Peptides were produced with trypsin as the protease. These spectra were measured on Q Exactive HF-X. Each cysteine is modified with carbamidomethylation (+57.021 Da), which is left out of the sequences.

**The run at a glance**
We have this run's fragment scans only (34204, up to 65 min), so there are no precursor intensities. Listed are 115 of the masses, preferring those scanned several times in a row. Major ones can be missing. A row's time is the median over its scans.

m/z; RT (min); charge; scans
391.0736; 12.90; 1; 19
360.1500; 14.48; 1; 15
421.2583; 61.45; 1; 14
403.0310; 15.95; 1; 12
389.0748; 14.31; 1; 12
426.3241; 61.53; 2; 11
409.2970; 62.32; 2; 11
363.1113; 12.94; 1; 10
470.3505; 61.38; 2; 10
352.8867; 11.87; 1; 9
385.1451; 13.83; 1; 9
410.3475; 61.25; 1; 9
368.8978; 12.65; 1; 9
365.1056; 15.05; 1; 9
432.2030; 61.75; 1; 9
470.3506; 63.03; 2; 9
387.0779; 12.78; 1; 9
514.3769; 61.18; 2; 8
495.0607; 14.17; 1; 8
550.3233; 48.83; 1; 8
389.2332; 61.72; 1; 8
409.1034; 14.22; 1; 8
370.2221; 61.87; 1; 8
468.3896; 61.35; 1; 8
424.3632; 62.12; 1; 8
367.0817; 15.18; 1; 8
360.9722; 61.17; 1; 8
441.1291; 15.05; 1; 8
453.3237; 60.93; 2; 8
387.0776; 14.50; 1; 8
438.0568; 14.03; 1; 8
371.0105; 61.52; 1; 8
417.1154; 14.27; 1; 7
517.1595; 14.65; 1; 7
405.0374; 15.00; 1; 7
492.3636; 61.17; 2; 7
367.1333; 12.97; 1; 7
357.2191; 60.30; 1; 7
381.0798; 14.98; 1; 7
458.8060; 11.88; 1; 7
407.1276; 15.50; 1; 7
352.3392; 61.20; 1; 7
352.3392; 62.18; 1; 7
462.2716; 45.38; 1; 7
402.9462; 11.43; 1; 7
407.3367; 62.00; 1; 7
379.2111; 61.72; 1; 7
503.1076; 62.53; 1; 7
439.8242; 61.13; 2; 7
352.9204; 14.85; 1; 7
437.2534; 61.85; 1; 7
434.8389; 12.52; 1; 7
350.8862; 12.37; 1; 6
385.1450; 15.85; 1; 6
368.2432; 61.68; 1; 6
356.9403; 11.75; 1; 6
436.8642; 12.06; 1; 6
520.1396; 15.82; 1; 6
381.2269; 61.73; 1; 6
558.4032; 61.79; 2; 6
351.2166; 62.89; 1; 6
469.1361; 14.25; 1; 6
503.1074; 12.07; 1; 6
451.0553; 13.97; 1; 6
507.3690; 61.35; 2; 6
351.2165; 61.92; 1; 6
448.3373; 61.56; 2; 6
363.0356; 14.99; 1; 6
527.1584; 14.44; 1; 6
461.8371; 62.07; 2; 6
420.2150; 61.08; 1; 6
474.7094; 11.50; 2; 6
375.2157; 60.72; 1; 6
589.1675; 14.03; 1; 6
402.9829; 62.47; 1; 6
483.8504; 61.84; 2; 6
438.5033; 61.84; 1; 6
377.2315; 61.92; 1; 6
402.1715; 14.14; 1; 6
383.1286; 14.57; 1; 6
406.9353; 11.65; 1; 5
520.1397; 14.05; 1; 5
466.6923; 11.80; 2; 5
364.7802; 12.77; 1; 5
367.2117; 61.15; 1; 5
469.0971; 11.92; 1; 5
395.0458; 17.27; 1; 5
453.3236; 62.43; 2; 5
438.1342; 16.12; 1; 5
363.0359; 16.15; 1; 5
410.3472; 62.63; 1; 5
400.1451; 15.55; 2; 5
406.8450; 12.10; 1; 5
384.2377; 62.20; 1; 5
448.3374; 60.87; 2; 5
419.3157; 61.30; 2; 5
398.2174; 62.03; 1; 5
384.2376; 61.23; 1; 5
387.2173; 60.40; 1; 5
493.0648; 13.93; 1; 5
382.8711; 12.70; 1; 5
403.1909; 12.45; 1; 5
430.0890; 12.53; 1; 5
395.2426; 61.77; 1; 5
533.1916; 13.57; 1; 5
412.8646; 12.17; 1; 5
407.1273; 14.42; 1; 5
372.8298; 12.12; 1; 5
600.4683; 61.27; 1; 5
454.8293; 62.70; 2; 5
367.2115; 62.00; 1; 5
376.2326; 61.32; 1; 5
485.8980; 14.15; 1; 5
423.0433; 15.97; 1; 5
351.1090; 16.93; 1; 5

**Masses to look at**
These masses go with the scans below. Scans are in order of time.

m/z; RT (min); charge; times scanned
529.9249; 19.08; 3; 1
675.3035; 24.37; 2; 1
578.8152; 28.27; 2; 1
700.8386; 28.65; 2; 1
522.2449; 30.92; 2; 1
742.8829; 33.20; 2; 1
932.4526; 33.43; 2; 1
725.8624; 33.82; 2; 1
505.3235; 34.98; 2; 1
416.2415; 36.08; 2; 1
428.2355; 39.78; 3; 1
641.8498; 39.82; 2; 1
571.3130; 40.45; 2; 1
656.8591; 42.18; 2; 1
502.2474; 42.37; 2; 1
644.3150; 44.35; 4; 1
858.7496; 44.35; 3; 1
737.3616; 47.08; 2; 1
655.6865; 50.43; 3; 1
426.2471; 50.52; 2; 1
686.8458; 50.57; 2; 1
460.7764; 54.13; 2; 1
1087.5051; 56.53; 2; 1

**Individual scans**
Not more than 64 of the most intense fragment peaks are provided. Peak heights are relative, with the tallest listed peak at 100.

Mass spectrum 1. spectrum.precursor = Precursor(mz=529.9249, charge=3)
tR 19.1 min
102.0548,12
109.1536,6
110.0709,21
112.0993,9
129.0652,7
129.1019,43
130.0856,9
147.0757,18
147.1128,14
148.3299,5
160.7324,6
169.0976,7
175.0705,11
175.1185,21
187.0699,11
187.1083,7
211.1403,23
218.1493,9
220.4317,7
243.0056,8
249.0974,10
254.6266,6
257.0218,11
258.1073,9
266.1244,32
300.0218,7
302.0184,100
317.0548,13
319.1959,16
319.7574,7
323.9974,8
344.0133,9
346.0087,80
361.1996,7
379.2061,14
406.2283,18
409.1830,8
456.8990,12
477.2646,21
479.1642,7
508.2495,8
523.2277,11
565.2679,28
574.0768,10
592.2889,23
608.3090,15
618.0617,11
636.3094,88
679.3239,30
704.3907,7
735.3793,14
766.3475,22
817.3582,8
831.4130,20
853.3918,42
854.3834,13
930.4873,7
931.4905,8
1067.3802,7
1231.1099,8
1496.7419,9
Fragment annotation: {"E immonium": 102.0548, "H immonium": 110.0709, "internal GA": 129.0652, "y1-H2O": 129.1019, "y1-NH3": 130.0856, "internal SS-CO": 147.0757, "y1": 147.1128, "internal VS-H2O": 169.0976, "internal SS": 175.0705, "internal EG": 187.0699, "internal VS": 187.1083, "y2": 218.1493, "b2-NH3": 249.0974, "b4(2+)": 254.6266, "internal EGA": 258.1073, "b2": 266.1244, "y3": 319.1959, "b3-H2O": 361.1996, "b3": 379.2061, "y4": 406.2283, "y5": 477.2646, "b4": 508.2495, "b5": 565.2679, "y6": 592.2889, "a6": 608.3090, "b6": 636.3094, "y7": 679.3239, "b7": 735.3793, "y8": 766.3475, "y9": 853.3918}
Candidates:
* HQIEGAVSSSDASTAK, probability 0.99

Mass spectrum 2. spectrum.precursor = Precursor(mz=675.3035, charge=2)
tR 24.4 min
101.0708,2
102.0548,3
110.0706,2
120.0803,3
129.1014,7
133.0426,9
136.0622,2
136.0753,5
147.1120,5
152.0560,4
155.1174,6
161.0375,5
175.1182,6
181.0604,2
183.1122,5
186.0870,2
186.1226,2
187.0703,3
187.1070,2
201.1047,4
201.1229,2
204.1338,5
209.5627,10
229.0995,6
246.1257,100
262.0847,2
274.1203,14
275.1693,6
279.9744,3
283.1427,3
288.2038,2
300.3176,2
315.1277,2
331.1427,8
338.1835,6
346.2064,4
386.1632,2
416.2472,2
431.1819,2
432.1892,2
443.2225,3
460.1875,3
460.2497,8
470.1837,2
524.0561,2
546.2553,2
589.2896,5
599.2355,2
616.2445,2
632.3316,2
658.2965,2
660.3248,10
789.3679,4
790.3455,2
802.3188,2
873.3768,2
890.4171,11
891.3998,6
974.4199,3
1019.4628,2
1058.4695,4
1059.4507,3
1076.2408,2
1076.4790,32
Fragment annotation: {"E immonium": 102.0548, "y1-H2O": 129.1014, "a1": 133.0426, "y1": 147.1120, "internal NA": 186.0870, "y2-H2O": 186.1226, "internal GE": 187.0703, "y2-NH3": 187.1070, "y2": 204.1338, "a2": 246.1257, "b2": 274.1203, "y3": 275.1693, "internal AEN": 315.1277, "b3": 331.1427, "y4": 346.2064, "internal AENA": 386.1632, "a4": 432.1892, "y5-NH3": 443.2225, "b4": 460.1875, "y5": 460.2497, "y6": 589.2896, "y7": 660.3248, "y8": 789.3679, "y9": 890.4171, "y10": 1019.4628, "y11-H2O": 1058.4695, "y11-NH3": 1059.4507, "y11": 1076.4790}
Candidates:
* CIGETEAENAAGK, probability 0.99

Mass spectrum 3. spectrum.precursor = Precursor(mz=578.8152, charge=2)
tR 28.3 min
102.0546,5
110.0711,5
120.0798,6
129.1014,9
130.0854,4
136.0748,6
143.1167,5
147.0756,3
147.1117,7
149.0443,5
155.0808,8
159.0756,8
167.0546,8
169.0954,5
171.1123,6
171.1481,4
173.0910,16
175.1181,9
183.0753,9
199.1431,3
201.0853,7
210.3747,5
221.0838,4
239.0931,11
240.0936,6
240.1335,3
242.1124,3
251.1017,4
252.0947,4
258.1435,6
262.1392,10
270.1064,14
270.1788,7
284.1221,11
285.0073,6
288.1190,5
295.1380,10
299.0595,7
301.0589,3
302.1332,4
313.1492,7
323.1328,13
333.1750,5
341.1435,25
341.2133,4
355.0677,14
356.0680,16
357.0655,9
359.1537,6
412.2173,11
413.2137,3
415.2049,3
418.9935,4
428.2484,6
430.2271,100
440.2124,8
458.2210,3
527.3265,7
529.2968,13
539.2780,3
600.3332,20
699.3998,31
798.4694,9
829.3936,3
Fragment annotation: {"a1": 102.0546, "y1-H2O": 129.1014, "y1-NH3": 130.0854, "internal AV-CO": 143.1167, "y1": 147.1117, "internal AS": 159.0756, "internal PA": 169.0954, "internal AV": 171.1123, "internal VV-CO": 171.1481, "a2": 173.0910, "b2-H2O": 183.0753, "internal VV": 199.1431, "b2": 201.0853, "internal SAV-H2O": 240.1335, "internal SAV": 258.1435, "y2": 262.1392, "b3-H2O": 270.1064, "internal AVV": 270.1788, "internal PAD": 284.1221, "b3": 288.1190, "y3": 333.1750, "b4-H2O": 341.1435, "b4": 359.1537, "y4-H2O": 412.2173, "y4": 430.2271, "b5-H2O": 440.2124, "b5": 458.2210, "y5": 529.2968, "b6-H2O": 539.2780, "y6": 600.3332, "y7": 699.3998, "y8": 798.4694}
Candidates:
* EASAVVAVPADK, probability 0.99

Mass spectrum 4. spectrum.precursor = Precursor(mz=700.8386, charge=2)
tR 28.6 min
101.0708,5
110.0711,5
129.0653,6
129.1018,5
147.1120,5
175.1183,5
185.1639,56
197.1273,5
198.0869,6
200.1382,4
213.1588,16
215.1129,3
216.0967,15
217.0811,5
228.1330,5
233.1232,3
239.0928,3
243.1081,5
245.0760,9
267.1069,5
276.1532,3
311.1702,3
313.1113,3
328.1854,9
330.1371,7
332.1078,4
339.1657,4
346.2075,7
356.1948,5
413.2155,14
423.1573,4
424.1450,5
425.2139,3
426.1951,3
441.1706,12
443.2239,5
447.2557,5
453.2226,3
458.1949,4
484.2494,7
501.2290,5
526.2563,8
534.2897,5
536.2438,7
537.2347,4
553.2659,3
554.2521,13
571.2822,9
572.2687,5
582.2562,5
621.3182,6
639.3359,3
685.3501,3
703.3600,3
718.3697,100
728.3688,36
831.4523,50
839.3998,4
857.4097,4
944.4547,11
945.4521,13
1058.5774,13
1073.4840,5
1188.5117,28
Fragment annotation: {"H immonium": 110.0711, "y1-H2O": 129.1018, "y1": 147.1120, "a2": 185.1639, "b2": 213.1588, "y2": 276.1532, "b3": 328.1854, "internal DES": 332.1078, "y3": 413.2155, "internal PFAH": 453.2226, "y4": 484.2494, "b10-H2O(2+)": 554.2521, "y6": 728.3688, "y7-H2O": 839.3998, "y7": 857.4097, "y9": 1073.4840, "y10": 1188.5117}
Candidates:
* LVDESEPFAHEK, probability 0.99
Likely interfering peptide: GASQNIIPSSTGAAK (2+, m/z 701.37): b2 129.0653, b3 216.0967, y4 346.2075, y5 447.2557, b5 458.1949, y6 534.2897, b6 571.2822, y7 621.3182, y8 718.3697, y9 831.4523, y11 1058.5774

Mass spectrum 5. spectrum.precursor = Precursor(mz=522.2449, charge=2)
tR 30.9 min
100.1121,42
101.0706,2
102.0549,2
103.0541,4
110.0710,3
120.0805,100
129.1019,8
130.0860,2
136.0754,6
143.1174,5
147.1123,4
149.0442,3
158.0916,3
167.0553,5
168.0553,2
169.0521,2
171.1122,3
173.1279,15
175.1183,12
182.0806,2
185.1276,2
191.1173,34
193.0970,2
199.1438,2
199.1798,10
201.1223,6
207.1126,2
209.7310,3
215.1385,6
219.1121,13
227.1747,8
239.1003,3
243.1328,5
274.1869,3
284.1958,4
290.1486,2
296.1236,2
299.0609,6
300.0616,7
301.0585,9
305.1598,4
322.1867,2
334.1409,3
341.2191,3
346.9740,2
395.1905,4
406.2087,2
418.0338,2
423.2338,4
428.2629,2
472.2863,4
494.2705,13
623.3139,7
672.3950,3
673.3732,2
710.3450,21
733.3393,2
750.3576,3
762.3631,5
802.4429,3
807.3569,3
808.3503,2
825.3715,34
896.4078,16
Fragment annotation: {"E immonium": 102.0549, "F immonium": 120.0805, "y1-NH3": 158.0916, "y1": 175.1183, "a2": 191.1173, "b2": 219.1121, "y2-NH3": 305.1598, "y2": 322.1867, "b3": 334.1409, "y3-NH3": 406.2087, "y3": 423.2338, "y4": 494.2705, "y5": 623.3139, "y6": 710.3450, "y7-H2O": 807.3569, "y7-NH3": 808.3503, "y7": 825.3715, "y8": 896.4078}
Candidates:
* FADSEATFR, probability 0.80
* FADSETAFR, probability 0.15

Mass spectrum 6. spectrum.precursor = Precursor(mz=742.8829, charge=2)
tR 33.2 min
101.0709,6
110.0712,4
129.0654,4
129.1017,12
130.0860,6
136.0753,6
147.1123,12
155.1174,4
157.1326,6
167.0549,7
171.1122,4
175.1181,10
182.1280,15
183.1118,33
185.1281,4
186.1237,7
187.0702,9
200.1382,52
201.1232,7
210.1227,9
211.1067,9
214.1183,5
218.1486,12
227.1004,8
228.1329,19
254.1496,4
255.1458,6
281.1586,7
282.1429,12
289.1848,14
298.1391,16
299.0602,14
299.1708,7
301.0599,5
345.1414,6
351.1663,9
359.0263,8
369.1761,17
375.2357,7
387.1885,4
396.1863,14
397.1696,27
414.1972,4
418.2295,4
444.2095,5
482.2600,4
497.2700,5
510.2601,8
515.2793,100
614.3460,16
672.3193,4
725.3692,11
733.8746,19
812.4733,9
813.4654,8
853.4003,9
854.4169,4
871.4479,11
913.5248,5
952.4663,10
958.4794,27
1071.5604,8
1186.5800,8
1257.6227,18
Fragment annotation: {"a1": 101.0709, "y1-H2O": 129.1017, "y1-NH3": 130.0860, "y1": 147.1123, "internal VA": 171.1122, "internal AD": 187.0702, "a2": 200.1382, "y2-NH3": 201.1232, "b2-H2O": 210.1227, "b2-NH3": 211.1067, "y2": 218.1486, "internal PE": 227.1004, "b2": 228.1329, "b3-H2O": 281.1586, "b3-NH3": 282.1429, "y3": 289.1848, "internal PEA": 298.1391, "b3": 299.1708, "internal SEQ": 345.1414, "internal PEAA": 369.1761, "b4-H2O": 396.1863, "b4-NH3": 397.1696, "b4": 414.1972, "y4": 418.2295, "internal SEQV": 444.2095, "y5-H2O": 497.2700, "y5": 515.2793, "y6": 614.3460, "prec-H2O(2+)": 733.8746, "b8-H2O": 853.4003, "y8-NH3": 854.4169, "y8": 871.4479, "b9-H2O": 952.4663, "y9": 958.4794, "y10": 1071.5604, "y11": 1186.5800, "y12": 1257.6227}
Candidates:
* QVADLSEQVPEAAK, probability 0.99

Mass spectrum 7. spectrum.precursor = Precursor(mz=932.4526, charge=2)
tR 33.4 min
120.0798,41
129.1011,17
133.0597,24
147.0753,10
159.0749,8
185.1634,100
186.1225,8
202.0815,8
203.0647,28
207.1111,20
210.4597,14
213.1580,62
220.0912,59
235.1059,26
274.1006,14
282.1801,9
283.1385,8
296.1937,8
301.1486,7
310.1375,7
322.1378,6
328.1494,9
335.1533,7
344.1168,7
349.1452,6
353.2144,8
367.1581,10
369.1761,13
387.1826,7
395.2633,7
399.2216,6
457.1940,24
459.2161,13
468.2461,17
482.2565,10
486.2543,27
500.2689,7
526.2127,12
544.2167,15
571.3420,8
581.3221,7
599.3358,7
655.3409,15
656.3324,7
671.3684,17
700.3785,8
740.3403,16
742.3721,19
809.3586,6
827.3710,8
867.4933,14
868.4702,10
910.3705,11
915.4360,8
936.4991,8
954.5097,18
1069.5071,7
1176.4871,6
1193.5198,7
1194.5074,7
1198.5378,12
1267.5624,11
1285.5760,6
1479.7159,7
Fragment annotation: {"F immonium": 120.0798, "y1": 133.0597, "internal SA": 159.0749, "a2": 185.1634, "internal GK": 186.1225, "y2-H2O": 202.0815, "y2-NH3": 203.0647, "internal SF-CO": 207.1111, "b2": 213.1580, "y2": 220.0912, "internal SF": 235.1059, "internal SAD": 274.1006, "b3-H2O": 282.1801, "internal DGK": 301.1486, "internal PTE-H2O": 310.1375, "internal SFS": 322.1378, "internal PTE": 328.1494, "y3-H2O": 349.1452, "b4-H2O": 353.2144, "y3": 367.1581, "b5-H2O": 468.2461, "internal PVSPT": 482.2565, "b5": 486.2543, "internal PTEES": 544.2167, "b7": 671.3684, "b9": 867.4933, "y8": 910.3705, "b10-H2O": 936.4991, "b10": 954.5097, "y11-NH3": 1176.4871, "y11": 1193.5198, "b15-H2O": 1479.7159}
Candidates:
* LVSADGKPVSPTEESFSN, probability 0.90

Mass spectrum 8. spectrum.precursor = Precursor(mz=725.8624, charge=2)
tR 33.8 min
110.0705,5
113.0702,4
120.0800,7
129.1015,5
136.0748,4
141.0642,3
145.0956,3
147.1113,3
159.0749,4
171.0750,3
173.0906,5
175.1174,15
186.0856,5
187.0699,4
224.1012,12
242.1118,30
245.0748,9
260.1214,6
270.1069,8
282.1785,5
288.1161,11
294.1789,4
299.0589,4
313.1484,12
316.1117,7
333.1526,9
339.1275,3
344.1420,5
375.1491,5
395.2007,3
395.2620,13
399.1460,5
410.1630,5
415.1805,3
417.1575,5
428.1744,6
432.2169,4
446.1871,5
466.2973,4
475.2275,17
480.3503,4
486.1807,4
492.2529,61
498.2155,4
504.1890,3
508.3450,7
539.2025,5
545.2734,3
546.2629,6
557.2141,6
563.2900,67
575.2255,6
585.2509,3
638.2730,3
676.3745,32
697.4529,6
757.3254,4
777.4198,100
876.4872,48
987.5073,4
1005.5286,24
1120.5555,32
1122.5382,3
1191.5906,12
Fragment annotation: {"Y immonium": 136.0748, "b2-H2O": 141.0642, "internal TA-CO": 145.0956, "b2": 159.0749, "internal TA": 173.0906, "y1": 175.1174, "internal AD": 187.0699, "b3-H2O": 242.1118, "internal DE": 245.0748, "b3": 260.1214, "internal TAD-H2O": 270.1069, "internal IAP": 282.1785, "internal TAD": 288.1161, "b4-H2O": 313.1484, "internal ADE": 316.1117, "internal DEV": 344.1420, "internal STAD": 375.1491, "y3": 395.2007, "internal ADEV": 415.1805, "internal TADE": 417.1575, "b5-H2O": 428.1744, "b5": 446.1871, "y4-NH3": 475.2275, "y4": 492.2529, "y5-NH3": 546.2629, "b6-H2O": 557.2141, "y5": 563.2900, "b6": 575.2255, "y6": 676.3745, "b8-H2O": 757.3254, "y7": 777.4198, "y8": 876.4872, "y9": 1005.5286, "y10": 1120.5555, "y11": 1191.5906}
Candidates:
* ASTADEVTIAPGYR, probability 0.99

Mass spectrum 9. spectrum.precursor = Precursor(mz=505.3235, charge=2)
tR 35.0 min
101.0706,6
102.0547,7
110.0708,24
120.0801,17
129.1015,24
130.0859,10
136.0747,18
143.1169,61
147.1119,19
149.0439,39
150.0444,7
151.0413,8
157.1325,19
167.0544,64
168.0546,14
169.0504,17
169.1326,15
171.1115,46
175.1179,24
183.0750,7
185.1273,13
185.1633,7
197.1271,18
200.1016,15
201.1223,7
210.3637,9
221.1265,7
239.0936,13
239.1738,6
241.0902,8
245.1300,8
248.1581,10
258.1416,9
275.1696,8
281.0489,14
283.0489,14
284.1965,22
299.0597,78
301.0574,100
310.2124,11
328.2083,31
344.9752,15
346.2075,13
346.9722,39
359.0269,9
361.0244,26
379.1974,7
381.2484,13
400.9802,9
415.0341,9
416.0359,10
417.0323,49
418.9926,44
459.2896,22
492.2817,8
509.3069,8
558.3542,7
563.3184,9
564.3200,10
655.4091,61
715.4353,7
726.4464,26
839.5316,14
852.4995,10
Fragment annotation: {"Q immonium": 101.0706, "y1-H2O": 129.1015, "y1-NH3": 130.0859, "a2": 143.1169, "y1": 147.1119, "b2": 171.1115, "y2-NH3": 258.1416, "y2": 275.1696, "b3": 284.1965, "internal PVL": 310.2124, "y6(2+)": 328.2083, "y3": 346.2075, "internal VIAP": 381.2484, "y4": 459.2896, "internal PVLAQ": 509.3069, "y5": 558.3542, "y6": 655.4091, "y7": 726.4464, "y8": 839.5316}
Candidates:
* AVIAPVLAQK, probability 0.99

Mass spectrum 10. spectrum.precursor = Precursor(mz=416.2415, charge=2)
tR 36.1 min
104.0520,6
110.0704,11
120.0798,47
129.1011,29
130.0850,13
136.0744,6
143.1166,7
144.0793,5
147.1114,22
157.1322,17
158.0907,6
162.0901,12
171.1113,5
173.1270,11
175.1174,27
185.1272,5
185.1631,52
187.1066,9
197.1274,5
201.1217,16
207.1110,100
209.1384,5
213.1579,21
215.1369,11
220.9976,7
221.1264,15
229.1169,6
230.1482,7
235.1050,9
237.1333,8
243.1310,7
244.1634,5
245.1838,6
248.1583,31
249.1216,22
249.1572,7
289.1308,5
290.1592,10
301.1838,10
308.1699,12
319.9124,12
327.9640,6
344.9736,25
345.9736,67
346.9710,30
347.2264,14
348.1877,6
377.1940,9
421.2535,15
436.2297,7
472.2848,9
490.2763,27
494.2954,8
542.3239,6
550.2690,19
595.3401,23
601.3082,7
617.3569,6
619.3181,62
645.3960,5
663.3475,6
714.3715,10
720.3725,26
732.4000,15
Fragment annotation: {"M immonium": 104.0520, "y1-NH3": 158.0907, "y1": 175.1174, "a2": 185.1631, "b2": 213.1579, "y2-NH3": 289.1308, "y3": 377.1940, "y4": 490.2763, "y5-H2O": 601.3082, "y5": 619.3181, "y6": 732.4000}
Candidates:
* VLEIAMR, probability 0.98

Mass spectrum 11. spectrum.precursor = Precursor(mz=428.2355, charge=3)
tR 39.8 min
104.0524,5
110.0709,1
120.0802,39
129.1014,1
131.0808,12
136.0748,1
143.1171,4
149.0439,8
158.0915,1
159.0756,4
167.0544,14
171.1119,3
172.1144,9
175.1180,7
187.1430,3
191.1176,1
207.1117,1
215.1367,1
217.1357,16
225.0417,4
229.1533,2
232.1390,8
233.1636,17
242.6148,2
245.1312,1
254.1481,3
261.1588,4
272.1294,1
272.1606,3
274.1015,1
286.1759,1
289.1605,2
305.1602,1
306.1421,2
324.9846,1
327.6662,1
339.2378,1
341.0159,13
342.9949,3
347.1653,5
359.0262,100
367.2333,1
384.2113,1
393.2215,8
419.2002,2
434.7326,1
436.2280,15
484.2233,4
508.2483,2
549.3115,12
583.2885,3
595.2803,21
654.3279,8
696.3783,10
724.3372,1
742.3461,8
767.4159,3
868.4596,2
Fragment annotation: {"M immonium": 104.0524, "H immonium": 110.0709, "y1-NH3": 158.0915, "y1": 175.1180, "a2": 217.1357, "y2": 232.1390, "y4(2+)": 242.6148, "b2": 245.1312, "y6(2+)": 327.6662, "y3": 347.1653, "y7(2+)": 384.2113, "y8(2+)": 434.7326, "y4": 484.2233, "y5": 583.2885, "y6": 654.3279, "y7": 767.4159, "y8": 868.4596}
Candidates:
* MIGLTIAVHN[+0.9840]GR, probability 0.99

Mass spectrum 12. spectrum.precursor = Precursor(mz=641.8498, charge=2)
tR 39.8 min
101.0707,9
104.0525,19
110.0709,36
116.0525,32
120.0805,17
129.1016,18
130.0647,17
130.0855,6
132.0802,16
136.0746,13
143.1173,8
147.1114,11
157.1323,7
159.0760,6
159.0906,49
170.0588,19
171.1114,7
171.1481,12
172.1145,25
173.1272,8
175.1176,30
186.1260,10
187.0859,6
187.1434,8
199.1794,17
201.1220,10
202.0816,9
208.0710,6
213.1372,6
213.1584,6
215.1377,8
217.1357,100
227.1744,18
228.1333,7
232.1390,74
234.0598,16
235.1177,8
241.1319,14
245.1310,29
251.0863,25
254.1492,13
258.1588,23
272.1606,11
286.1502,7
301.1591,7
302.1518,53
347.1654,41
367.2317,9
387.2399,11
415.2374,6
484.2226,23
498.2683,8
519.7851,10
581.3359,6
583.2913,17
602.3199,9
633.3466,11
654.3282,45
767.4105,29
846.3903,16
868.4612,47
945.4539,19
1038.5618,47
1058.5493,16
Same neutral mass as scan 11, at another charge and at about the same time. Recurring here: scan 11's y1, y2, y3, y4, y5, y6, y7 and y8.
Fragment annotation: {"M immonium": 104.0525, "H immonium": 110.0709, "internal IG-CO": 143.1173, "internal IG": 171.1114, "y1": 175.1176, "internal LT-CO": 187.1434, "internal LT": 215.1377, "a2": 217.1357, "y2": 232.1390, "b2": 245.1310, "internal GLT-H2O": 254.1492, "internal GLT": 272.1606, "b3": 302.1518, "y3": 347.1654, "a4": 387.2399, "b4": 415.2374, "y4": 484.2226, "b5-H2O": 498.2683, "y10(2+)": 519.7851, "y5": 583.2913, "y6": 654.3282, "y7": 767.4105, "y8": 868.4612, "y10": 1038.5618}
Candidates:
* MIGLTIAVHN[+0.9840]GR, probability 0.99

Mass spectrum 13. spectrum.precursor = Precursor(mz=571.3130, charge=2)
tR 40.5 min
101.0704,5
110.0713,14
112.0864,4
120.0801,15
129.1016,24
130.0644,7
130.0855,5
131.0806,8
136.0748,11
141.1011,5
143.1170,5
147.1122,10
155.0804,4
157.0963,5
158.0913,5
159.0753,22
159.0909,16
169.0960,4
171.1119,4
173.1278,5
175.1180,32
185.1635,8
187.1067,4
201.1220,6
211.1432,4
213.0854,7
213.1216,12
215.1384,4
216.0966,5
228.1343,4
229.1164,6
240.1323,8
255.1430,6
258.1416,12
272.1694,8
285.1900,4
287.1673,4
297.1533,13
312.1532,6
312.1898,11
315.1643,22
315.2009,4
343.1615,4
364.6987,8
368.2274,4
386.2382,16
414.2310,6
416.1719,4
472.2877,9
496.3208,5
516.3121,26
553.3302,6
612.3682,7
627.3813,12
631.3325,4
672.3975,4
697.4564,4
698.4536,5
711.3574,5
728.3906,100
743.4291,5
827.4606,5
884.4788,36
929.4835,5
Fragment annotation: {"R-NH3 immonium": 112.0864, "internal GV-CO": 129.1016, "a2": 131.0806, "internal GV": 157.0963, "y1-NH3": 158.0913, "b2": 159.0753, "y1": 175.1180, "internal PD": 213.0854, "b3-H2O": 240.1323, "b3": 258.1416, "a4": 287.1673, "b4-H2O": 297.1533, "internal VPD": 312.1532, "b4": 315.1643, "y6(2+)": 364.6987, "a5": 386.2382, "b5": 414.2310, "y4": 516.3121, "y5": 631.3325, "y6-NH3": 711.3574, "y6": 728.3906, "y7": 827.4606, "y8": 884.4788}
Candidates:
* TGVGVPDVLER, probability 0.99

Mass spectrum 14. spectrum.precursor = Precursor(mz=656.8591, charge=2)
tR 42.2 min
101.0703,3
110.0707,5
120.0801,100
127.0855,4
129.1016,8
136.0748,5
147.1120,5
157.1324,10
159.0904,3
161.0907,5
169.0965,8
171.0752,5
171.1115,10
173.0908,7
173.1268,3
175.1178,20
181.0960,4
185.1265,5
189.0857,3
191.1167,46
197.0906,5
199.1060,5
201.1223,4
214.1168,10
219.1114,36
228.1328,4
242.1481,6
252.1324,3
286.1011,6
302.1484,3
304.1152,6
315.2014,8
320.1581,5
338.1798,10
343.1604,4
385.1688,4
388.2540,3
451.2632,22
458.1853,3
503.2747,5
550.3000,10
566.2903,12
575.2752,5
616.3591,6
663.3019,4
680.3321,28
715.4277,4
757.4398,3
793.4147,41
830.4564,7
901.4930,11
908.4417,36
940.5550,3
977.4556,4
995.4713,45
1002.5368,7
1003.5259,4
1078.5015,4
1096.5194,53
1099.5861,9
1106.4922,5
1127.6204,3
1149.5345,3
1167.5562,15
Fragment annotation: {"Q immonium": 101.0703, "y1-H2O": 129.1016, "y1": 147.1120, "b2-NH3": 197.0906, "b2": 214.1168, "internal PTAD": 385.1688, "y3": 388.2540, "y4": 503.2747, "y10(2+)": 550.3000, "y5": 616.3591, "y6": 715.4277, "y7": 830.4564, "y8": 901.4930, "b9-NH3": 908.4417, "y9": 1002.5368, "y10": 1099.5861}
Candidates:
* VNPTADVIDQLK, probability 0.99

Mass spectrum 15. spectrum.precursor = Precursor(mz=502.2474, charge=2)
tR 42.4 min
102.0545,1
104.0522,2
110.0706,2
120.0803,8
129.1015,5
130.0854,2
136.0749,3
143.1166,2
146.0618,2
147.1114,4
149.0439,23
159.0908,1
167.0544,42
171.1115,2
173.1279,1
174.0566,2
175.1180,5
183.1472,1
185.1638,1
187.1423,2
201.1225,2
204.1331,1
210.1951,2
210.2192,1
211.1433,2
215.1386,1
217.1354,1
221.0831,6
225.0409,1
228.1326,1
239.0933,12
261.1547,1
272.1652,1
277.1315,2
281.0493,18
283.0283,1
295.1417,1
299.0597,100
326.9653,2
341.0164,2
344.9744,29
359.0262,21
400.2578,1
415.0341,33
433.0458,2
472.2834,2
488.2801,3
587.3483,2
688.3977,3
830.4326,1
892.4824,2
Fragment annotation: {"M immonium": 104.0522, "y1-H2O": 129.1015, "y1-NH3": 130.0854, "a1": 146.0618, "y1": 147.1114, "b1": 174.0566, "y2": 261.1547, "y4": 488.2801, "y7": 830.4326}
Candidates:
* [+42.0106]-MDNLNLNK, probability 0.90

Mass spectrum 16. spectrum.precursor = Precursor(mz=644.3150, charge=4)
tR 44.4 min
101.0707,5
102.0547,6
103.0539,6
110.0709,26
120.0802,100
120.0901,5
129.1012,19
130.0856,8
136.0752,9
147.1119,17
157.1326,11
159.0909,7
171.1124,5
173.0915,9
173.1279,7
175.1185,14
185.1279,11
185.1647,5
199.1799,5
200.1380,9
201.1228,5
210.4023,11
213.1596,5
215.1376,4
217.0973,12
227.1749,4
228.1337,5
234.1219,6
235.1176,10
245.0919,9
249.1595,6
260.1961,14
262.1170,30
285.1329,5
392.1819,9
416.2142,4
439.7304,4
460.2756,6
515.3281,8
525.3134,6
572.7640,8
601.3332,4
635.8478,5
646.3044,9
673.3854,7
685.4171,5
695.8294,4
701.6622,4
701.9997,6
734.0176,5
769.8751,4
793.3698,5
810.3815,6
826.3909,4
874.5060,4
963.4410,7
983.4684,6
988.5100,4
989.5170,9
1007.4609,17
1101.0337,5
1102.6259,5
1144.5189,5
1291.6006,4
Fragment annotation: {"E immonium": 102.0547, "H immonium": 110.0709, "F immonium": 120.0802, "y1-H2O": 129.1012, "y1-NH3": 130.0856, "y1": 147.1119, "internal SL-CO": 173.1279, "internal NL-CO": 200.1380, "internal SL": 201.1228, "internal NL": 228.1337, "a2": 234.1219, "internal PH": 235.1176, "b2-NH3": 245.0919, "y2": 260.1961, "b2": 262.1170, "internal FH": 285.1329, "y4": 460.2756, "y12(2+)": 572.7640, "y13(2+)": 646.3044, "y14(2+)": 695.8294, "y20(3+)": 701.6622, "y20(3+) isotope": 701.9997, "y21(3+)": 734.0176, "b7-NH3": 793.3698, "b7": 810.3815, "y16(2+)": 826.3909, "y19(2+)": 983.4684, "y11": 1007.4609, "y12": 1144.5189, "y13": 1291.6006}
Candidates:
* FNLPHNSLNFVFHGGSGSSDAEIK, probability 0.99

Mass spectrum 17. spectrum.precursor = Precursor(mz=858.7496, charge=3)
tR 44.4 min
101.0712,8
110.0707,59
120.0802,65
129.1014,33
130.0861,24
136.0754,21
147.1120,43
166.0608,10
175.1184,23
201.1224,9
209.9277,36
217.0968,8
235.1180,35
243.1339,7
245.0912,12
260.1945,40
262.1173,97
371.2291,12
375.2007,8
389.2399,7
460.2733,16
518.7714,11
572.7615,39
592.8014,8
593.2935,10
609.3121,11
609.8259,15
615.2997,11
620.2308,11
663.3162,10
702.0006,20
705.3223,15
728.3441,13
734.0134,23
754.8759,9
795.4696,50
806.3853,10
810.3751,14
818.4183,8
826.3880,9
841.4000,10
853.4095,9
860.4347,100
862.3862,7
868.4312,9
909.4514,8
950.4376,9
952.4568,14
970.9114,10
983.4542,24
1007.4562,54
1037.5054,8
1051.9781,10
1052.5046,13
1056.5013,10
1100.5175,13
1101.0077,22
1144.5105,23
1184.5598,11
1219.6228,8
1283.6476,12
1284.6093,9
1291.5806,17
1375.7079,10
The same neutral mass as scan 16, at another charge and at about the same time. Recurring here: scan 16's y4, y11, y12, y12(2+), y13, y16(2+), y19(2+) and y21(3+).
Fragment annotation: {"H immonium": 110.0707, "F immonium": 120.0802, "y1-H2O": 129.1014, "y1-NH3": 130.0861, "y1": 147.1120, "internal SL": 201.1224, "internal PH": 235.1180, "internal EI": 243.1339, "b2-NH3": 245.0912, "y2": 260.1945, "b2": 262.1173, "y3-H2O": 371.2291, "b3": 375.2007, "y3": 389.2399, "y4": 460.2733, "y12(2+)": 572.7615, "b10(2+)": 592.8014, "b5": 609.3121, "internal PHNSLN": 663.3162, "y21(3+)": 734.0134, "y8": 806.3853, "b7": 810.3751, "y16(2+)": 826.3880, "b15(2+)": 841.4000, "y10": 950.4376, "y19(2+)": 983.4542, "y11": 1007.4562, "b9": 1037.5054, "y20(2+)": 1051.9781, "y21(2+)": 1100.5175, "y12": 1144.5105, "b10": 1184.5598, "b11": 1283.6476, "y13": 1291.5806}
Candidates:
* FNLPHNSLNFVFHGGSGSSDAEIK, probability 0.99

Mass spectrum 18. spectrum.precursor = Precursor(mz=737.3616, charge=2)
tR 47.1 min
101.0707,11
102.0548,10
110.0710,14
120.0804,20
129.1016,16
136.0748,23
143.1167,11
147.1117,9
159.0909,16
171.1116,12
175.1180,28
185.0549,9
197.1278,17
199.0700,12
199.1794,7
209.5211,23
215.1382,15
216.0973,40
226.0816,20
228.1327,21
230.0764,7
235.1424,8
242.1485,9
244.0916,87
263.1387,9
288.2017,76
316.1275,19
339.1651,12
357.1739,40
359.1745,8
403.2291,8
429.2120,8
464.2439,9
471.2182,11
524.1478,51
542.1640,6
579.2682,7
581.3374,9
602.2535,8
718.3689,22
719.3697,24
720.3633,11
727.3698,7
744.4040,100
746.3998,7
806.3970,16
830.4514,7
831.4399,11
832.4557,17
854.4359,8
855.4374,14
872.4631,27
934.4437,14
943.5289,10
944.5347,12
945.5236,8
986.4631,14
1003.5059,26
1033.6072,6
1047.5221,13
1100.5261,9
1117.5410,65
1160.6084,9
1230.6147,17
Fragment annotation: {"Q immonium": 101.0707, "E immonium": 102.0548, "y1": 175.1180, "a2": 216.0973, "b2-H2O": 226.0816, "internal IN": 228.1327, "b2": 244.0916, "y2": 288.2017, "b3-H2O": 339.1651, "b3": 357.1739, "internal INM": 359.1745, "y3": 403.2291, "b4": 471.2182, "b5": 602.2535, "y6-NH3": 727.3698, "y6": 744.4040, "y7-NH3": 855.4374, "y7": 872.4631, "y8-NH3": 986.4631, "y8": 1003.5059, "y9-NH3": 1100.5261, "y9": 1117.5410, "y10": 1230.6147}
Candidates:
* NEINMQPIMDLR, probability 0.99

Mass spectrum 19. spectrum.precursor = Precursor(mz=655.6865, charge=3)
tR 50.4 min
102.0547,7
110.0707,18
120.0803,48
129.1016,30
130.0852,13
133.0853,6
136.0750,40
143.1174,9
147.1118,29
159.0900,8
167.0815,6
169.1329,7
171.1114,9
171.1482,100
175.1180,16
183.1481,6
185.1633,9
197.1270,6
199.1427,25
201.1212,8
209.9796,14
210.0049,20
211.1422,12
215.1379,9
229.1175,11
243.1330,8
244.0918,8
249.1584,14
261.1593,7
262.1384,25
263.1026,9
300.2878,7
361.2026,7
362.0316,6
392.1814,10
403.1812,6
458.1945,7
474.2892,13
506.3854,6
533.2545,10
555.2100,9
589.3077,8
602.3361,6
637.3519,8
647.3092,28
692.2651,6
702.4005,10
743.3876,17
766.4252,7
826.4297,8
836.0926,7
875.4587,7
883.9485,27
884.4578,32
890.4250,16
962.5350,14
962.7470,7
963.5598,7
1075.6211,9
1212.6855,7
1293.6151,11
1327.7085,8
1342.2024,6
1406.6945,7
Fragment annotation: {"H immonium": 110.0707, "F immonium": 120.0803, "y1-H2O": 129.1016, "y1-NH3": 130.0852, "y1": 147.1118, "a2": 171.1482, "b2": 199.1427, "internal LD-CO": 201.1212, "internal LD": 229.1175, "internal LF": 261.1593, "y2": 262.1384, "y3": 361.2026, "y4": 474.2892, "y5": 589.3077, "y6": 702.4005, "y16(2+)": 883.9485, "y16(2+) isotope": 884.4578, "b9": 890.4250, "y8": 962.5350, "y9": 1075.6211, "y10": 1212.6855, "y11": 1327.7085}
Candidates:
* VVSGGTHN[+0.9840]HLFLLDLVDK, probability 0.95

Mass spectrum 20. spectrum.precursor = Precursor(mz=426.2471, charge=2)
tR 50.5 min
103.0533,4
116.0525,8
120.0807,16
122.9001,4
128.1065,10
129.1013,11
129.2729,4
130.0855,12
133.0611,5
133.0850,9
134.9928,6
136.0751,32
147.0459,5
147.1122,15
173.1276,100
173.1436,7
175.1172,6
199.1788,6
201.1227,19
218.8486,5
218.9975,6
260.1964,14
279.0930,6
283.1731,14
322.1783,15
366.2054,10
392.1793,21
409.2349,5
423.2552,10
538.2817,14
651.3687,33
Fragment annotation: {"y1-H2O": 129.1013, "y1-NH3": 130.0855, "Y immonium": 136.0751, "y1": 147.1122, "a2": 173.1276, "b2": 201.1227, "y2": 260.1964, "internal LDY": 392.1793, "y3": 423.2552, "y4": 538.2817, "y5": 651.3687}
Candidates:
* SILDYIK, probability 0.98

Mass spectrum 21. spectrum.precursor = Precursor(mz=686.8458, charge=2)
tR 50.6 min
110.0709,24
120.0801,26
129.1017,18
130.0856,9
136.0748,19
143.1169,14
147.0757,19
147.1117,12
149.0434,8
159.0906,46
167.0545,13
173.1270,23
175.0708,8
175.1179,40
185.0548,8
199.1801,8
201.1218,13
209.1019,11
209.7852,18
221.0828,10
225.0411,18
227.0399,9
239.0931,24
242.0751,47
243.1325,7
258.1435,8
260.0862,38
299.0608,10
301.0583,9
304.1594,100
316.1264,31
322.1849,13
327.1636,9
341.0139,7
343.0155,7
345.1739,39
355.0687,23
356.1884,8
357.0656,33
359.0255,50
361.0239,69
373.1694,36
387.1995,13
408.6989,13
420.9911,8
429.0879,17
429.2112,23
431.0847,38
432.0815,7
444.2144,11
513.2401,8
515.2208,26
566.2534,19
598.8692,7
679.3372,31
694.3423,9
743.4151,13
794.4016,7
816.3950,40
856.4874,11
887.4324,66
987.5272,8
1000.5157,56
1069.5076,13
Fragment annotation: {"H immonium": 110.0709, "F immonium": 120.0801, "a2": 175.0708, "y1": 175.1179, "b2-H2O": 185.0548, "internal AH": 209.1019, "b3-H2O": 242.0751, "internal SGI": 258.1435, "b3": 260.0862, "y2": 304.1594, "internal IAH": 322.1849, "a4": 345.1739, "b4": 373.1694, "y6(2+)": 408.6989, "y7(2+)": 444.2144, "internal HLFD": 513.2401, "y4": 566.2534, "y5": 679.3372, "b7": 694.3423, "y6": 816.3950, "y7": 887.4324, "y8": 1000.5157}
Candidates:
* DSGIIAHLFDER, probability 0.99

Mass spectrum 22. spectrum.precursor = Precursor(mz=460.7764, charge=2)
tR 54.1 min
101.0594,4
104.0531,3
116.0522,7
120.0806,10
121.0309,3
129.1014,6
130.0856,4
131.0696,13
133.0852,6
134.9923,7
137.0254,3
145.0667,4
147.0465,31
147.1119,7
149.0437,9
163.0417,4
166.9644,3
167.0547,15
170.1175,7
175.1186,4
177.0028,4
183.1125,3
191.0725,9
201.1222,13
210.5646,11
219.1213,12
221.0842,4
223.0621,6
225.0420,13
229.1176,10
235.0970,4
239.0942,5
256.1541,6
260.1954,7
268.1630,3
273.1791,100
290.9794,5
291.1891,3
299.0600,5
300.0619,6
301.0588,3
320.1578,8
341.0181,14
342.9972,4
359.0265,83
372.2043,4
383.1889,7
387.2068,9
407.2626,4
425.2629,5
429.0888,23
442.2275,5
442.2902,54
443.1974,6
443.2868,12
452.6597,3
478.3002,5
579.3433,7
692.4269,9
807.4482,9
Fragment annotation: {"F immonium": 120.0806, "y1-H2O": 129.1014, "y1-NH3": 130.0856, "y1": 147.1119, "a2": 201.1222, "b2": 229.1176, "y2": 260.1954, "y3": 407.2626, "y4": 478.3002, "y5": 579.3433, "y6": 692.4269, "y7": 807.4482}
Candidates:
* LDITAFLK, probability 0.90

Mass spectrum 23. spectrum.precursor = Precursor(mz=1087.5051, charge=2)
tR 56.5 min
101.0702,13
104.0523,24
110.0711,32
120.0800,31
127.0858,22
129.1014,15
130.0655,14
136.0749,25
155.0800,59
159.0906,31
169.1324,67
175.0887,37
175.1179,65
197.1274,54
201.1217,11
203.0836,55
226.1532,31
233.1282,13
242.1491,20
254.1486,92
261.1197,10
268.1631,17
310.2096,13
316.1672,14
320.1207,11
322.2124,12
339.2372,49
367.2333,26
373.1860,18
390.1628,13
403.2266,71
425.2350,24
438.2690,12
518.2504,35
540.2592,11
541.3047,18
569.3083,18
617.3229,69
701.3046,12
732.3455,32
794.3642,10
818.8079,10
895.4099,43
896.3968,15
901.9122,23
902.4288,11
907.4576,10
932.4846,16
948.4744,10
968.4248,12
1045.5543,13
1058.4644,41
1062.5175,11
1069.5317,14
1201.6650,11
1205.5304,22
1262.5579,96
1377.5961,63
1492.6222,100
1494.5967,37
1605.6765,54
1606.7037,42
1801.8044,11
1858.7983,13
Fragment annotation: {"M immonium": 104.0523, "F immonium": 120.0800, "internal GP-CO": 127.0858, "Y immonium": 136.0749, "internal GP": 155.0800, "internal PV-CO": 169.1324, "a2": 175.0887, "y1": 175.1179, "internal PV": 197.1274, "b2": 203.0836, "internal AIG": 242.1491, "internal GPV": 254.1486, "internal IGP": 268.1631, "internal PVI": 310.2096, "b3": 316.1672, "internal N[+0.9840]GF": 320.1207, "internal IGPV": 367.2333, "b4": 373.1860, "y3": 403.2266, "internal PVID": 425.2350, "y4": 518.2504, "internal PVIDN[+0.9840]": 540.2592, "b6": 569.3083, "y5": 617.3229, "y6": 732.3455, "y7": 895.4099, "y8": 1058.4644, "y9": 1205.5304, "y10": 1262.5579, "y11": 1377.5961, "y12": 1492.6222, "y13": 1605.6765, "y15": 1801.8044, "y16": 1858.7983}
Candidates:
* MAIGPVIDN[+0.9840]GFYYDVDIDR, probability 0.99

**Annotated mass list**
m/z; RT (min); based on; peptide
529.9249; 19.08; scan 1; HQIEGAVSSSDASTAK
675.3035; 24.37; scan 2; CIGETEAENAAGK
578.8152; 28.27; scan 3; EASAVVAVPADK
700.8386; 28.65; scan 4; LVDESEPFAHEK
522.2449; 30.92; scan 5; FADSEATFR (uncertain)
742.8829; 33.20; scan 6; QVADLSEQVPEAAK
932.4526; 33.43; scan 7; LVSADGKPVSPTEESFSN
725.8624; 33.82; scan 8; ASTADEVTIAPGYR
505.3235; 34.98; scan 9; AVIAPVLAQK
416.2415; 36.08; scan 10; VLEIAMR
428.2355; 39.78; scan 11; MIGLTIAVHN[+0.9840]GR
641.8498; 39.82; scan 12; MIGLTIAVHN[+0.9840]GR
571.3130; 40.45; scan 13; TGVGVPDVLER
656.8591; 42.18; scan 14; VNPTADVIDQLK
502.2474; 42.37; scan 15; [+42.0106]-MDNLNLNK
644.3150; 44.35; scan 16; FNLPHNSLNFVFHGGSGSSDAEIK
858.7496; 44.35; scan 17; FNLPHNSLNFVFHGGSGSSDAEIK
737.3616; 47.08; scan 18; NEINMQPIMDLR
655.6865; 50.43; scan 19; VVSGGTHN[+0.9840]HLFLLDLVDK
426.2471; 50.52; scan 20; SILDYIK
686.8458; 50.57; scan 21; DSGIIAHLFDER
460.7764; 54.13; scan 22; LDITAFLK
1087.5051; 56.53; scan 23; MAIGPVIDN[+0.9840]GFYYDVDIDR